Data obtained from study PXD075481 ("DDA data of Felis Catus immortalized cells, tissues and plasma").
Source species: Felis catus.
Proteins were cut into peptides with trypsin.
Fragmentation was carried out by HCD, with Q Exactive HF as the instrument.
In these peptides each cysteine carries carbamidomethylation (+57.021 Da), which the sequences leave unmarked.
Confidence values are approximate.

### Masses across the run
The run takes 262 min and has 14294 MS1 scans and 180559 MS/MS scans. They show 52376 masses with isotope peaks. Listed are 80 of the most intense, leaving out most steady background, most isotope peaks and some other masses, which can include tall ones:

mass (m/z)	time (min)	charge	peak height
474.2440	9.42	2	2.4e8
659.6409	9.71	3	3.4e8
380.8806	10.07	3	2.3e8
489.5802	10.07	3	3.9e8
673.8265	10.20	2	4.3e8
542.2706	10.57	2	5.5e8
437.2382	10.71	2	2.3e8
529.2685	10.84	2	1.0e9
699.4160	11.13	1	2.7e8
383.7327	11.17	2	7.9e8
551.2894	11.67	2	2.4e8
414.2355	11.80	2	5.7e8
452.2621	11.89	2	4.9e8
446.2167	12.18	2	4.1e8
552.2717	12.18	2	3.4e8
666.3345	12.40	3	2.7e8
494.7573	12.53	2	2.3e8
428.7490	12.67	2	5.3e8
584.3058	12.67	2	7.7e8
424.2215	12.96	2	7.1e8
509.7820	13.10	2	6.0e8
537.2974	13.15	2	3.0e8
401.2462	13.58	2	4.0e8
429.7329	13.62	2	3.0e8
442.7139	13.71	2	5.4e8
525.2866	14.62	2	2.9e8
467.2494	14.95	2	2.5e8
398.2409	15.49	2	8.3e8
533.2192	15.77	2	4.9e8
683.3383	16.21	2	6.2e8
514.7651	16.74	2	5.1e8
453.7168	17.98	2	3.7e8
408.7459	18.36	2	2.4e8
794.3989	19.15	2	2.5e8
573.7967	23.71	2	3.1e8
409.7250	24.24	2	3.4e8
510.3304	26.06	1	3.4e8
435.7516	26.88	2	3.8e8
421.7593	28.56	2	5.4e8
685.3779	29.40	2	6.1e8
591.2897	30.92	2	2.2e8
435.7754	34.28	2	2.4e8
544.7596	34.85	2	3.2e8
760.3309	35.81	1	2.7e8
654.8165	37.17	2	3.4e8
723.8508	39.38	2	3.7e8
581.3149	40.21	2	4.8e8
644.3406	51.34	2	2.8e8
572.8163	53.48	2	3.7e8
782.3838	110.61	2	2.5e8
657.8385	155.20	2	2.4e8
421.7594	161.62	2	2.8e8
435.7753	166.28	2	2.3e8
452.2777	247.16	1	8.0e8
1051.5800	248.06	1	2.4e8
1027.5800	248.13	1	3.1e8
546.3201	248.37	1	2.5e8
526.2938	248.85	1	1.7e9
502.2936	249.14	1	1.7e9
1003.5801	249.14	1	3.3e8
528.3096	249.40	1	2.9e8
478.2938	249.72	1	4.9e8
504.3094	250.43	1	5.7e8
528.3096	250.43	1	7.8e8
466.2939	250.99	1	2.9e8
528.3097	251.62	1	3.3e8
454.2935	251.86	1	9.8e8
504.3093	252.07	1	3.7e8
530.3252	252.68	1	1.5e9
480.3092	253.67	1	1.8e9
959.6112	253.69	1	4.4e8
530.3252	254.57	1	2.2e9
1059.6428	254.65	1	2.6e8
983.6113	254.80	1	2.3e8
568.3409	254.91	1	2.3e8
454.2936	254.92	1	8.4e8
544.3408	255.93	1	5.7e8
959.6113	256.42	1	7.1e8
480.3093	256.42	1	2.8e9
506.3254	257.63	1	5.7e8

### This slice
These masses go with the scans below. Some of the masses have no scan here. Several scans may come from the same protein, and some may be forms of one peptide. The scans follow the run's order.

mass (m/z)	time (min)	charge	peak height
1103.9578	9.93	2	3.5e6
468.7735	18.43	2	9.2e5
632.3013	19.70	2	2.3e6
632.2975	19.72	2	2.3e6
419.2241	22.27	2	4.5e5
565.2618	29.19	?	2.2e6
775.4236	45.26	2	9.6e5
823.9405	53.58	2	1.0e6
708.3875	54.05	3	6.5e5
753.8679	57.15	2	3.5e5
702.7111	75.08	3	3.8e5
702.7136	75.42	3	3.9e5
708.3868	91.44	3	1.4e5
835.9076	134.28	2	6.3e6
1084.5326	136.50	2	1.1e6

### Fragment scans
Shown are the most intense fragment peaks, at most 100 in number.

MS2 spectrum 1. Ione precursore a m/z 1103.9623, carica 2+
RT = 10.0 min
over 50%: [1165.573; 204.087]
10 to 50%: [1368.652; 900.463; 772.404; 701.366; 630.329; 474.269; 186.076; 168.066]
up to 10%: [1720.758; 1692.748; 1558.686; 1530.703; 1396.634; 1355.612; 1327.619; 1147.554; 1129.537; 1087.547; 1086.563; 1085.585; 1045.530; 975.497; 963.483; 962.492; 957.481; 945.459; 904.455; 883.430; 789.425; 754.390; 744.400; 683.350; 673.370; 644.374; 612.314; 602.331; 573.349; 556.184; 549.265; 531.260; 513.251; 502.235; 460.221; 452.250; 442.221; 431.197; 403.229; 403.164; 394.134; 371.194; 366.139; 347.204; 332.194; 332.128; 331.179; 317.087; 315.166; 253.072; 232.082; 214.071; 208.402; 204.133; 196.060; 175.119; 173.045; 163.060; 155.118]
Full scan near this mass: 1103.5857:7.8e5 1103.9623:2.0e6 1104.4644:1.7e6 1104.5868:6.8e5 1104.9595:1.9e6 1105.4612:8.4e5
Match: no reliable match

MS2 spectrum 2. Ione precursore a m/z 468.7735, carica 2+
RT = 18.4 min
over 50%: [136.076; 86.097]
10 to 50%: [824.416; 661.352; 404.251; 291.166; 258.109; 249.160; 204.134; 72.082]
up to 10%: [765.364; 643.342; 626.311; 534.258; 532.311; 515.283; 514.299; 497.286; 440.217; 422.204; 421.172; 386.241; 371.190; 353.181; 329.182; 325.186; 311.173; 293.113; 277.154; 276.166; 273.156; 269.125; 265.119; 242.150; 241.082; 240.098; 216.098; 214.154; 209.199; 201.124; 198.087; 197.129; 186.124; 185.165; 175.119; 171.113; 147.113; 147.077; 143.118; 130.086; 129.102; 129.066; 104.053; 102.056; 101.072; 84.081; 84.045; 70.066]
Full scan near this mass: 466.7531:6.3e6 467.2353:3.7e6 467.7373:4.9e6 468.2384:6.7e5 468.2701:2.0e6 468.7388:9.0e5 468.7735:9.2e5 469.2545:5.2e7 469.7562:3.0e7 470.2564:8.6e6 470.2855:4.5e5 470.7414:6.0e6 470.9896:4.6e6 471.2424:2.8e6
Match: unidentified
Several fragments fit a peptide of similar m/z: LYEQLSGK, charge 2, m/z 469.25; its peaks: 147.113 is y1, 204.134 is y2, 277.154 is b2, 291.166 is y3, 404.251 is y4, 532.311 is y5, 534.258 is b4, 661.352 is y6, 824.416 is y7

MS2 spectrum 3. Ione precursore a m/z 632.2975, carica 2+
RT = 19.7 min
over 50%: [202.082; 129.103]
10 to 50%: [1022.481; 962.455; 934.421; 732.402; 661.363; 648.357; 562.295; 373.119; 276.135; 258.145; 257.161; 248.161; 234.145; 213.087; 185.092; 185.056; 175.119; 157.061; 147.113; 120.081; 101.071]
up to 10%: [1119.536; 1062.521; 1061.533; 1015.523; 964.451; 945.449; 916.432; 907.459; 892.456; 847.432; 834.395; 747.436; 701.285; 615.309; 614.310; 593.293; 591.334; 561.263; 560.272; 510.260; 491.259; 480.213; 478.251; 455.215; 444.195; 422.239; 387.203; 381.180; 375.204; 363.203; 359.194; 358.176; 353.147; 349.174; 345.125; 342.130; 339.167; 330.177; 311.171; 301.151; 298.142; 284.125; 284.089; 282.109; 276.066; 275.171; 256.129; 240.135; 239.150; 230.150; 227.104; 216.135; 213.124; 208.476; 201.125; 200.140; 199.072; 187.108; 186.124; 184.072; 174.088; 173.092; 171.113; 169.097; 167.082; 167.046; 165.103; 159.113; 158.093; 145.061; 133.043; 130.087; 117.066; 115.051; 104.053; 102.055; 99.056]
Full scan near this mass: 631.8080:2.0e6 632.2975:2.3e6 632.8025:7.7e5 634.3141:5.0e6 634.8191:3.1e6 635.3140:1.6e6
Match: GSPDCVGLTETK 99%
Protein: SAM domain-containing protein (STIM2, A0ABI7WD13)
Fragment assignments: 147.113 is y1, 248.161 is y2, 478.251 is y4, 591.334 is y5, 648.357 is y6, 907.459 is y8, 1022.481 is y9, 1119.536 is y10, 560.272 is y10++, 145.061 is b2, 129.103 is y1-H2O, 130.087 is y1-NH3, 230.150 is y2-H2O, 359.194 is y3-H2O, 117.066 is a2, 102.055 is immonium E, 133.043 is immonium C(cam)

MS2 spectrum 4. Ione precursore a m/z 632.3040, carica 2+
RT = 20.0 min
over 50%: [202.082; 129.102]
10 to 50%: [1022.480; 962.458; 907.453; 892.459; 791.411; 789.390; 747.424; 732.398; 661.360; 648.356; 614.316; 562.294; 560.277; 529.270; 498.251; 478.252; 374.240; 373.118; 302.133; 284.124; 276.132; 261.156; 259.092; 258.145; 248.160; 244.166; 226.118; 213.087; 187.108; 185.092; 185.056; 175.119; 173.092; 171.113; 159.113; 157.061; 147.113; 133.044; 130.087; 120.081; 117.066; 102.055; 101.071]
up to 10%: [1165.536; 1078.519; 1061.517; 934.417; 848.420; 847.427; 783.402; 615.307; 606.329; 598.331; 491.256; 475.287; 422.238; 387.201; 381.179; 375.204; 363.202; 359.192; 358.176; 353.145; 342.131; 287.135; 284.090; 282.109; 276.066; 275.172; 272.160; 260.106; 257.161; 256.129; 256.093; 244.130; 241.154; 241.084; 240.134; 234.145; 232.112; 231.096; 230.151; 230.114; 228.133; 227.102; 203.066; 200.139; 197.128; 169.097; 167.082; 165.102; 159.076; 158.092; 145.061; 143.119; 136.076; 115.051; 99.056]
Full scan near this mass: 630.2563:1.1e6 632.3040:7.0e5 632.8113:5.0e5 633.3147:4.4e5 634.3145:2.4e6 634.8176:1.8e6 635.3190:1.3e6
The same precursor as scan 3 and at about the same time. Shared peaks include that scan's b2, y1, y2, y4, y6, y8 and y9.
Match: GSPDCVGLTETK 99%
Protein: SAM domain-containing protein (STIM2, A0ABI7WD13)
Fragment assignments: 147.113 is y1, 248.160 is y2, 478.252 is y4, 648.356 is y6, 747.424 is y7, 907.453 is y8, 1022.480 is y9, 145.061 is b2, 129.102 is y1-H2O, 130.087 is y1-NH3, 230.151 is y2-H2O, 359.192 is y3-H2O, 117.066 is a2, 102.055 is immonium E, 133.044 is immonium C(cam)
Further peaks fit a co-eluting peptide: VSDATGQMNLTK, charge 2, m/z 632.80; its peaks: 187.108 is b2, 302.133 is b3, 475.287 is y4, 606.329 is y5, 791.411 is y7, 892.459 is y8, 1078.519 is y10

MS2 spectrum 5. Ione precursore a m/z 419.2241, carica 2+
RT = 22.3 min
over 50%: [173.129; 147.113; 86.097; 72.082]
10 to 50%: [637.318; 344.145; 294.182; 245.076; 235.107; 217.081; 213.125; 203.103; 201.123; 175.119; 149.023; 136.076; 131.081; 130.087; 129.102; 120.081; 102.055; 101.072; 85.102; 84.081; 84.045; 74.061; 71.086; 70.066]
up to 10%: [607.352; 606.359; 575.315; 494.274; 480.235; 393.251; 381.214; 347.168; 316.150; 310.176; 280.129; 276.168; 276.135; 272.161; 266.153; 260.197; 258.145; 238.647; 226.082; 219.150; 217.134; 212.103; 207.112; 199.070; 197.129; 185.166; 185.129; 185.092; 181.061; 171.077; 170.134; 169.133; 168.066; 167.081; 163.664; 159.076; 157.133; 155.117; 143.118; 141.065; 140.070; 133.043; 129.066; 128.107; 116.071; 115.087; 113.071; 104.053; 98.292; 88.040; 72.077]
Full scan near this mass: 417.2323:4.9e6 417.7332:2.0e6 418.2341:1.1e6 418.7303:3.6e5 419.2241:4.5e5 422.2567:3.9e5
Match: TVDEVFK 95%
Protein: Phosphoinositide phospholipase C (PLCL2, A0ABI7YRZ5)
Fragment assignments: 147.113 is y1, 294.182 is y2, 393.251 is y3, 637.318 is y5, 201.123 is b2, 316.150 is b3, 129.102 is y1-H2O, 130.087 is y1-NH3, 276.168 is y2-H2O, 74.061 is a1, 173.129 is a2, 344.145 is int. VDE, 72.082 is immonium V, 84.045 is immonium E-H2O, 84.081 is immonium K-NH3, 88.040 is immonium D, 102.055 is immonium E, 120.081 is immonium F

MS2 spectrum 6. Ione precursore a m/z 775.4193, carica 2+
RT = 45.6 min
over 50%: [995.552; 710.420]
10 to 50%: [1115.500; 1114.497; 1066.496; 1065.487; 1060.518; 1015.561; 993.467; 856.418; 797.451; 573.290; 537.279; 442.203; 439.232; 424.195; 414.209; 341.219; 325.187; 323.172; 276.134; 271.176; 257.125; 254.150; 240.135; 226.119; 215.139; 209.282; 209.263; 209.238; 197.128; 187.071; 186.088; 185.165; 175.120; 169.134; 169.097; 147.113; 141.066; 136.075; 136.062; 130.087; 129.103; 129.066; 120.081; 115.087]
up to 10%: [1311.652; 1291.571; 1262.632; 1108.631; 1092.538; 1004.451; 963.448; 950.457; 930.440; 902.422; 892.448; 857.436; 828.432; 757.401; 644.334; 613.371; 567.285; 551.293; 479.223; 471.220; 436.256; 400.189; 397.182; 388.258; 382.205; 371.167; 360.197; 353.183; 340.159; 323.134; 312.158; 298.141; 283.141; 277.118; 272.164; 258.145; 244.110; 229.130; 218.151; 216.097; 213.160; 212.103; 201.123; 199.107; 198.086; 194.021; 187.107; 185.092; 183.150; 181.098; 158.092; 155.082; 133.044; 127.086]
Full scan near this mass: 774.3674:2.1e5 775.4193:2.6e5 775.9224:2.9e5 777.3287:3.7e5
Match: GGAAGGALPTSPGPALGAK 99%
Protein: Phosphoinositide phospholipase C (PLCL2, A0ABI7YRZ5)
Fragment assignments: 147.113 is y1, 218.151 is y2, 388.258 is y4, 613.371 is y7, 710.420 is y8, 797.451 is y9, 995.552 is y11, 1108.631 is y12, 186.088 is b3, 257.125 is b4, 371.167 is b6, 442.203 is b7, 129.103 is y1-H2O, 130.087 is y1-NH3, 201.123 is y2-NH3, 258.145 is y3-NH3, 424.195 is b7-H2O, 537.279 is b8-H2O, 158.092 is a3, 229.130 is a4, 414.209 is a7, 226.119 is int. GPA, 323.172 is int. PGPA, 436.256 is int. PGPAL

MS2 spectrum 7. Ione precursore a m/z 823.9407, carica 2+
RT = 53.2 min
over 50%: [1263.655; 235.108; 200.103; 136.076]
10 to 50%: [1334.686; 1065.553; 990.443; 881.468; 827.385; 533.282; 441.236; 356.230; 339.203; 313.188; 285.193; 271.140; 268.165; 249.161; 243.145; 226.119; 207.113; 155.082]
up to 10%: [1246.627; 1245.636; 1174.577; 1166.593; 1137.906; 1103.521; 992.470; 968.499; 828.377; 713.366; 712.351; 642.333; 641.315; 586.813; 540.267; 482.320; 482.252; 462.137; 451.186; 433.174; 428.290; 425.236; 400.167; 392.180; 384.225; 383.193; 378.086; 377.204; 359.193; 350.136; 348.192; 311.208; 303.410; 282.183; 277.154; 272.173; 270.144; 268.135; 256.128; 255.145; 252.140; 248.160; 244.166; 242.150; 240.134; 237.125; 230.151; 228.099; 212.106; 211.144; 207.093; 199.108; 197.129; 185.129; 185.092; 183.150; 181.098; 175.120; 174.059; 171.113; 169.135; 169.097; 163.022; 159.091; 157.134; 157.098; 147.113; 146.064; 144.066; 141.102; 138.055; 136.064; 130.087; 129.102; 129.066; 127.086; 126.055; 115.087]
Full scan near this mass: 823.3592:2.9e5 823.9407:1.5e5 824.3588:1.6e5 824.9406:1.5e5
Match: GAALAPTPSPAACPLPR 99%
Protein: Phosphoinositide phospholipase C (PLCL2, A0ABI7YRZ5)
Fragment assignments: 175.120 is y1, 272.173 is y2, 642.333 is y5, 881.468 is y8, 441.236 is y8++, 968.499 is y9, 1065.553 is y10, 533.282 is y10++, 1166.593 is y11, 1263.655 is y12, 1334.686 is y13, 129.066 is b2, 200.103 is b3, 313.188 is b4, 384.225 is b5, 255.145 is y2-NH3, 1245.636 is y12-H2O, 1246.627 is y12-NH3, 285.193 is a4, 356.230 is a5, 240.134 is int. PAA, 256.128 is int. SPA, 270.144 is int. APT, 282.183 is int. LAP, 383.193 is int. PTPS, 400.167 is int. PAAC

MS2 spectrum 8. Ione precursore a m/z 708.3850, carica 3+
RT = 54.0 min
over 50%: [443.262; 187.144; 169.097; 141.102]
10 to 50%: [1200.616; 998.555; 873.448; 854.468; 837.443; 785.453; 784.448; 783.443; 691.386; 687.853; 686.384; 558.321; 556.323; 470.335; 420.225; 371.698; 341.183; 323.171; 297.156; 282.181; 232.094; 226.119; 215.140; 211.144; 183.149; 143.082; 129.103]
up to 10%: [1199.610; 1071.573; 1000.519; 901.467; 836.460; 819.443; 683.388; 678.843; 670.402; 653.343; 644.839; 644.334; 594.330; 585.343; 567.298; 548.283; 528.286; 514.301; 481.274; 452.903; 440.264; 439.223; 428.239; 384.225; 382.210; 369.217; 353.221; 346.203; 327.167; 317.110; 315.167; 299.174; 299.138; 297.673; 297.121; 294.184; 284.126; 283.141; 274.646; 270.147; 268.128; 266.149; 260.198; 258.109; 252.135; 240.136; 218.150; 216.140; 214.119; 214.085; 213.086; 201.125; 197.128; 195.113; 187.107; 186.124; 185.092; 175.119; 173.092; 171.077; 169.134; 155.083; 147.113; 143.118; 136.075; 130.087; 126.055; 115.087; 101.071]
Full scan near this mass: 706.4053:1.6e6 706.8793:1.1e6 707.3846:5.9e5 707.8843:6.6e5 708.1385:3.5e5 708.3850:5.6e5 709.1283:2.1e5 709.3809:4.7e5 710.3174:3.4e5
Match: QPQPPPPPPPVTAQPPPGAPR 90%
Protein: Striatin-interacting protein 1 (STRIP1, A0ABI7YBB6)
Fragment assignments: 175.119 is y1, 594.330 is y6, 297.673 is y6++, 691.386 is y7, 346.203 is y7++, 819.443 is y8, 226.119 is b2, 548.283 is b5, 873.448 is y9-NH3, 101.071 is a1

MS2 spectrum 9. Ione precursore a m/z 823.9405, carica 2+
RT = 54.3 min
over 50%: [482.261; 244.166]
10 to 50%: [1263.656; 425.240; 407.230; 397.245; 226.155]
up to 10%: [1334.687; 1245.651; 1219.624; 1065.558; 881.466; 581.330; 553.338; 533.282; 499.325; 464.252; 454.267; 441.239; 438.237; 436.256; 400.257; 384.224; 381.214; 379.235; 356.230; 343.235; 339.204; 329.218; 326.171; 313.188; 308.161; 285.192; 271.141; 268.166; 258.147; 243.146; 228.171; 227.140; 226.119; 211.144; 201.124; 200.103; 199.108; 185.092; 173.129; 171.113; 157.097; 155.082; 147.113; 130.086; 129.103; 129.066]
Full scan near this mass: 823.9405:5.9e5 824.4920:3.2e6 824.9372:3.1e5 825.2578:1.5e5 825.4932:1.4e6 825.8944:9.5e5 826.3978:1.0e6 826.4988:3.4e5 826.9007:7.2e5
Same precursor as scan 7. Recurring here: that scan's b4, b5, y8, y8++, y10, y10++, y12 and y13.
Match: GAALAPTPSPAACPLPR 90%
Protein: Phosphoinositide phospholipase C (PLCL2, A0ABI7YRZ5)
Fragment assignments: 881.466 is y8, 441.239 is y8++, 1065.558 is y10, 533.282 is y10++, 1263.656 is y12, 1334.687 is y13, 129.066 is b2, 200.103 is b3, 313.188 is b4, 384.224 is b5, 1245.651 is y12-H2O, 285.192 is a4, 356.230 is a5

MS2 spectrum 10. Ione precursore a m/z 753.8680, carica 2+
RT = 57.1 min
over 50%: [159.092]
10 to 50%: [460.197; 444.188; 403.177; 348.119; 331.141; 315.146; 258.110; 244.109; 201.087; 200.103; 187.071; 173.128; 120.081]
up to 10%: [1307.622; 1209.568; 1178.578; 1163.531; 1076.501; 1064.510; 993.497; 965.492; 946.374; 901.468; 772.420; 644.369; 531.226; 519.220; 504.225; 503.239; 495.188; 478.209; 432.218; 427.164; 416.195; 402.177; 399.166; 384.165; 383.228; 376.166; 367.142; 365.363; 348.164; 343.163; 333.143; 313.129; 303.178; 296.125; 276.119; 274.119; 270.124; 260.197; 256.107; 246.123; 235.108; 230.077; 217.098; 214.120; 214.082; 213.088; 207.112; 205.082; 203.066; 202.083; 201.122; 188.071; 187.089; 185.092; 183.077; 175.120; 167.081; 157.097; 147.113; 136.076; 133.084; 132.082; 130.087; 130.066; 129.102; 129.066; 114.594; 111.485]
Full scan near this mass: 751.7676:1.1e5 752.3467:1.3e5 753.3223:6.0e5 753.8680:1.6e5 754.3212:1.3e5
Match: AQENYEQLVEQR 90%
Protein: Coiled-coil domain containing 177 (CCDC177, A0ABI7XRP9)
Fragment assignments: 175.120 is y1, 303.178 is y2, 432.218 is y3, 644.369 is y5, 772.420 is y6, 901.468 is y7, 1178.578 is y9, 1307.622 is y10, 200.103 is b2, 183.077 is b2-NH3, 136.076 is immonium Y

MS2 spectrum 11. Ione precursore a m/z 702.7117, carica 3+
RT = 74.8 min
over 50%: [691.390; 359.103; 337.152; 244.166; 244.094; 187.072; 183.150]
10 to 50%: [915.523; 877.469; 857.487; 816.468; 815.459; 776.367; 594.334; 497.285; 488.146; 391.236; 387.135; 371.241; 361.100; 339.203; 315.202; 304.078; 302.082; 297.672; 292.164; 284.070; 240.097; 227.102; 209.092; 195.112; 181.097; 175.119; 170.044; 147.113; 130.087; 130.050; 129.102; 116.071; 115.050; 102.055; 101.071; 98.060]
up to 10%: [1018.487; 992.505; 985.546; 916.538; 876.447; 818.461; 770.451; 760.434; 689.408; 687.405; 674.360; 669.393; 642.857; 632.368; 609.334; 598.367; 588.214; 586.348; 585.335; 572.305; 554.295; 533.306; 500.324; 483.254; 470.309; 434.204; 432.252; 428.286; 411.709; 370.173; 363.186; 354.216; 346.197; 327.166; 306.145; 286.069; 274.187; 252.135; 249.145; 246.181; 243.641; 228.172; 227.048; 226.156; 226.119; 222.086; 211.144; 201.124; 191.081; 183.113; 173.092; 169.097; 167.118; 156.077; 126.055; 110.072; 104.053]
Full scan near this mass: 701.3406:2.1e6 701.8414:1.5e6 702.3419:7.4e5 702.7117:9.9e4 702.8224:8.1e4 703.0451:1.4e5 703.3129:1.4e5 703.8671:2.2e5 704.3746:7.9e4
Relative to scan 8, this peptide measures about 17.02 Da lighter. Recurring here: that scan's y1, y6, y6++, y7 and y7++. Shifted by that mass: scan 8's b2 to 209.092.
Match: (-17.03)-QPQPPPPPPPVTAQPPPGAPR 90%
Protein: Striatin-interacting protein 1 (STRIP1, A0ABI7YBB6)
Fragment assignments: 175.119 is y1, 497.285 is y5, 249.145 is y5++, 594.334 is y6, 297.672 is y6++, 691.390 is y7, 346.197 is y7++, 642.857 is y13++, 209.092 is b2, 337.152 is b3, 434.204 is b4, 674.360 is y7-NH3, 191.081 is b2-H2O, 181.097 is a2, 101.071 is immonium Q

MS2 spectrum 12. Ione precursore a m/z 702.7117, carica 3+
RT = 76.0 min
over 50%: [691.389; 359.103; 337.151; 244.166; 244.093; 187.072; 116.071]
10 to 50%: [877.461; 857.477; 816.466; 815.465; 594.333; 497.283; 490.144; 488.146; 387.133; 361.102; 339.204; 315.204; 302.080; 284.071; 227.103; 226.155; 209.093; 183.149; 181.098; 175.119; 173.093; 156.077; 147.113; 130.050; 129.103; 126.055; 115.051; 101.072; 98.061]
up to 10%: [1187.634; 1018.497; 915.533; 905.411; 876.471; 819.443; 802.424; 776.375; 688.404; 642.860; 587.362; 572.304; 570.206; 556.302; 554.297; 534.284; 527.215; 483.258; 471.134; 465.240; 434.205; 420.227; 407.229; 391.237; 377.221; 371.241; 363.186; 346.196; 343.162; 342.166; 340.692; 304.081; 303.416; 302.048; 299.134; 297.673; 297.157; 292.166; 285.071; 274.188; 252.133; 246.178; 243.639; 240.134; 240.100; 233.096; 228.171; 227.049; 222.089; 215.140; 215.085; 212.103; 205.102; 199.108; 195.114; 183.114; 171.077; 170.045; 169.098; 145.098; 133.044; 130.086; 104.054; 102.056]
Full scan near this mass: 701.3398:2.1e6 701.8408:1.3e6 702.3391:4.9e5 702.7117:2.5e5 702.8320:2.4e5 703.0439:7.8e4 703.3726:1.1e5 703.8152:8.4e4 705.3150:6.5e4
The same precursor as scan 11. Recurring here: scan 11's b4, y1, y5, y6, y6++, y7, y7++ and y13++.
Match: (-17.03)-QPQPPPPPPPVTAQPPPGAPR 99%
Protein: Striatin-interacting protein 1 (STRIP1, A0ABI7YBB6)
Fragment assignments: 175.119 is y1, 497.283 is y5, 594.333 is y6, 297.673 is y6++, 691.389 is y7, 346.196 is y7++, 819.443 is y8, 1187.634 is y12, 642.860 is y13++, 209.093 is b2, 337.151 is b3, 434.205 is b4, 802.424 is y8-NH3, 876.471 is y18-H2O++, 181.098 is a2, 101.072 is immonium Q

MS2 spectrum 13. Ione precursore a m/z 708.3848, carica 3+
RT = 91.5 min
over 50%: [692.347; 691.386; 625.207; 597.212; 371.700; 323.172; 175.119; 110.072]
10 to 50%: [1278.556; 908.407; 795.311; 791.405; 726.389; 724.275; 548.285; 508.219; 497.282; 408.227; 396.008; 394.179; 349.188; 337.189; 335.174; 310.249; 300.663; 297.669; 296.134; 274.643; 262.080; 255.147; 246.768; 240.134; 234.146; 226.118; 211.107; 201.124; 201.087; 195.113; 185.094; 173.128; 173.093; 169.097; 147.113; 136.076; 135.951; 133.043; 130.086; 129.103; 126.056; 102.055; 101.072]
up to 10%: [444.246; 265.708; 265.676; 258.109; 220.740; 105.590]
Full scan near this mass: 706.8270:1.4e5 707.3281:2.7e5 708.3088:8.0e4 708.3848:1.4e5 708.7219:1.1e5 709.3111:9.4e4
Same precursor as scan 8, but 37 min later. The peaks in common include that scan's b2, b5, y1, y6++ and y7.
Match: QPQPPPPPPPVTAQPPPGAPR 90%
Protein: Striatin-interacting protein 1 (STRIP1, A0ABI7YBB6)
Fragment assignments: 175.119 is y1, 497.282 is y5, 297.669 is y6++, 691.386 is y7, 226.118 is b2, 548.285 is b5, 255.147 is y2-NH3, 101.072 is a1

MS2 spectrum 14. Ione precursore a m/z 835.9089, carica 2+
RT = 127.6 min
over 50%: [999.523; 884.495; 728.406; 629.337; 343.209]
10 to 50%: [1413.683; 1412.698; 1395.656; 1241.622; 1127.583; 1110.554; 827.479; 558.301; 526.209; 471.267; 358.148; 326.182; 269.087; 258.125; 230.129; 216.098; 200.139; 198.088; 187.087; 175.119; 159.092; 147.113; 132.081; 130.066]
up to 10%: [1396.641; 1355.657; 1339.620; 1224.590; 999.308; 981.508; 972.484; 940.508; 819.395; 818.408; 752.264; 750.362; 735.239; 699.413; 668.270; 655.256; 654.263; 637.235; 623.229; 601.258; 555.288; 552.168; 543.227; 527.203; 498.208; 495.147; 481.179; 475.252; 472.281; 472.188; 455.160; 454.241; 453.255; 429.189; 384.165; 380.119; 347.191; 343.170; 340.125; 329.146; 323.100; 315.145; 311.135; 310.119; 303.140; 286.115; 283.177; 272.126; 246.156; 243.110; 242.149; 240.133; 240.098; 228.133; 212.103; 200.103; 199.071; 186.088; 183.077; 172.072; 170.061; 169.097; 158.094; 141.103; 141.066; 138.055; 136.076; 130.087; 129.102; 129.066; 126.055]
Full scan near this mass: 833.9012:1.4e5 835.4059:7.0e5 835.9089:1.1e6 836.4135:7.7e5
Match: none found

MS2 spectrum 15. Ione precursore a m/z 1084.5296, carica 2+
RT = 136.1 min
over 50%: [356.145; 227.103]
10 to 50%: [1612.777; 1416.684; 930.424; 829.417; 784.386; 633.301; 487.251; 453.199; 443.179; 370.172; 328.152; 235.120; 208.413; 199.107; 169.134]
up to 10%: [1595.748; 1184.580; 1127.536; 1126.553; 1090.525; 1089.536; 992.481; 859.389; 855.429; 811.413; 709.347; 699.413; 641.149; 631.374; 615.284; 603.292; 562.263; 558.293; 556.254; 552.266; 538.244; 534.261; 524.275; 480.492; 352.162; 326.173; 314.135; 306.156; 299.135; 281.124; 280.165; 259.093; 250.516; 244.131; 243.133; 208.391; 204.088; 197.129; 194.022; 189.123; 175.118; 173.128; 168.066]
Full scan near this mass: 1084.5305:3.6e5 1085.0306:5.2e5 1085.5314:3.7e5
Match: LSPEEPVPETPHAPEAPGGSAV 90%
Protein: TSC22 domain family protein 3 (TSC22D3, A0ABI7YWR7)
Fragment assignments: 189.123 is y2, 487.251 is y6, 558.293 is y7, 784.386 is y9, 855.429 is y10, 992.481 is y11, 1089.536 is y12, 1416.684 is y15, 1612.777 is y17, 556.254 is b5, 280.165 is b3-H2O, 538.244 is b5-H2O, 173.128 is a2, 299.135 is int. PGGS, 306.156 is int. PHA, 314.135 is int. SPE, 326.173 is int. EPV, 328.152 is int. PET, 356.145 is int. PEE, 370.172 is int. PGGSA, 443.179 is int. SPEE, 453.199 is int. PEEP, 524.275 is int. PVPET, 552.266 is int. PEEPV, 562.263 is int. PETPH, 603.292 is int. PHAPEA, 633.301 is int. PETPHA

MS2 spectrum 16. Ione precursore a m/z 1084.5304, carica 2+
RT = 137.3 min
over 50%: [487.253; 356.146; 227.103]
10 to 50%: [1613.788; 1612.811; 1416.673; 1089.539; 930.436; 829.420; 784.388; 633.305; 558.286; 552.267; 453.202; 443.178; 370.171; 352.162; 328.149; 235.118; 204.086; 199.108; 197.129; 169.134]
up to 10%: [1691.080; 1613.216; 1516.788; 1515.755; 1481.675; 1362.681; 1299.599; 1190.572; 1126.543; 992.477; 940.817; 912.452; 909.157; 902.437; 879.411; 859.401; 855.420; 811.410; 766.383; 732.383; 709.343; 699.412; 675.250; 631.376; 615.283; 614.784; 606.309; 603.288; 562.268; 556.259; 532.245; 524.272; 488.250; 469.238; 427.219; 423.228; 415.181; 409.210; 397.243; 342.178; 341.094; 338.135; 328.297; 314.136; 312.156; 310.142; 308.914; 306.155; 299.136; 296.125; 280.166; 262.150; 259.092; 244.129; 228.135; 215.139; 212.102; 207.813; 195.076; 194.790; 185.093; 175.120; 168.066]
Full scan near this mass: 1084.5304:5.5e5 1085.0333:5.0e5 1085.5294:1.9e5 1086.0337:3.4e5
The same precursor as scan 15. Shared peaks include scan 15's y6, y7, y9, y10, y11, y12, y15 and y17.
Match: LSPEEPVPETPHAPEAPGGSAV 99%
Protein: TSC22 domain family protein 3 (TSC22D3, A0ABI7YWR7)
Fragment assignments: 487.253 is y6, 558.286 is y7, 784.388 is y9, 855.420 is y10, 992.477 is y11, 1089.539 is y12, 1190.572 is y13, 1416.673 is y15, 1515.755 is y16, 1612.811 is y17, 427.219 is b4, 556.259 is b5, 469.238 is y6-H2O, 766.383 is y9-H2O, 280.166 is b3-H2O, 409.210 is b4-H2O, 212.102 is int. PGG, 296.125 is int. SPE-H2O, 299.136 is int. PGGS, 306.155 is int. PHA, 310.142 is int. PET-H2O, 314.136 is int. SPE, 328.149 is int. PET, 338.135 is int. PEE-H2O, 356.146 is int. PEE, 370.171 is int. PGGSA, 443.178 is int. SPEE, 524.272 is int. PVPET, 552.267 is int. PEEPV, 603.288 is int. PHAPEA

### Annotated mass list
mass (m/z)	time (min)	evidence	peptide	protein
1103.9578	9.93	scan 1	unlabelled	-
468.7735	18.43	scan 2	unlabelled	-
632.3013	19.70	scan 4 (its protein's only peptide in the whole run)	GSPDCVGLTETK	STIM2 (rests on one peptide)
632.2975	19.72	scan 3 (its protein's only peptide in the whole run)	GSPDCVGLTETK	STIM2 (rests on one peptide)
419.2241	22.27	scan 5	TVDEVFK	PLCL2
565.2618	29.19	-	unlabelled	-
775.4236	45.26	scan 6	GGAAGGALPTSPGPALGAK	PLCL2
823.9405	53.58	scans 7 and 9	GAALAPTPSPAACPLPR	PLCL2
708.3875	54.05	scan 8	QPQPPPPPPPVTAQPPPGAPR	STRIP1
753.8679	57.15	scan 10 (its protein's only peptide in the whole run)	AQENYEQLVEQR	CCDC177 (rests on one peptide)
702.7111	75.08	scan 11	(-17.03)-QPQPPPPPPPVTAQPPPGAPR	STRIP1
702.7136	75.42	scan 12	(-17.03)-QPQPPPPPPPVTAQPPPGAPR	STRIP1
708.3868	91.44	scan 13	QPQPPPPPPPVTAQPPPGAPR	STRIP1
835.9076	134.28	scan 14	unlabelled	-
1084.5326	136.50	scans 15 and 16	LSPEEPVPETPHAPEAPGGSAV	TSC22D3

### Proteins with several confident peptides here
- Scans 5, 6, 7 and 9: 3 peptides of Phosphoinositide phospholipase C (PLCL2, A0ABI7YRZ5). These scans cover residues 7-25, 86-102 and 923-929 of its 1135 residues.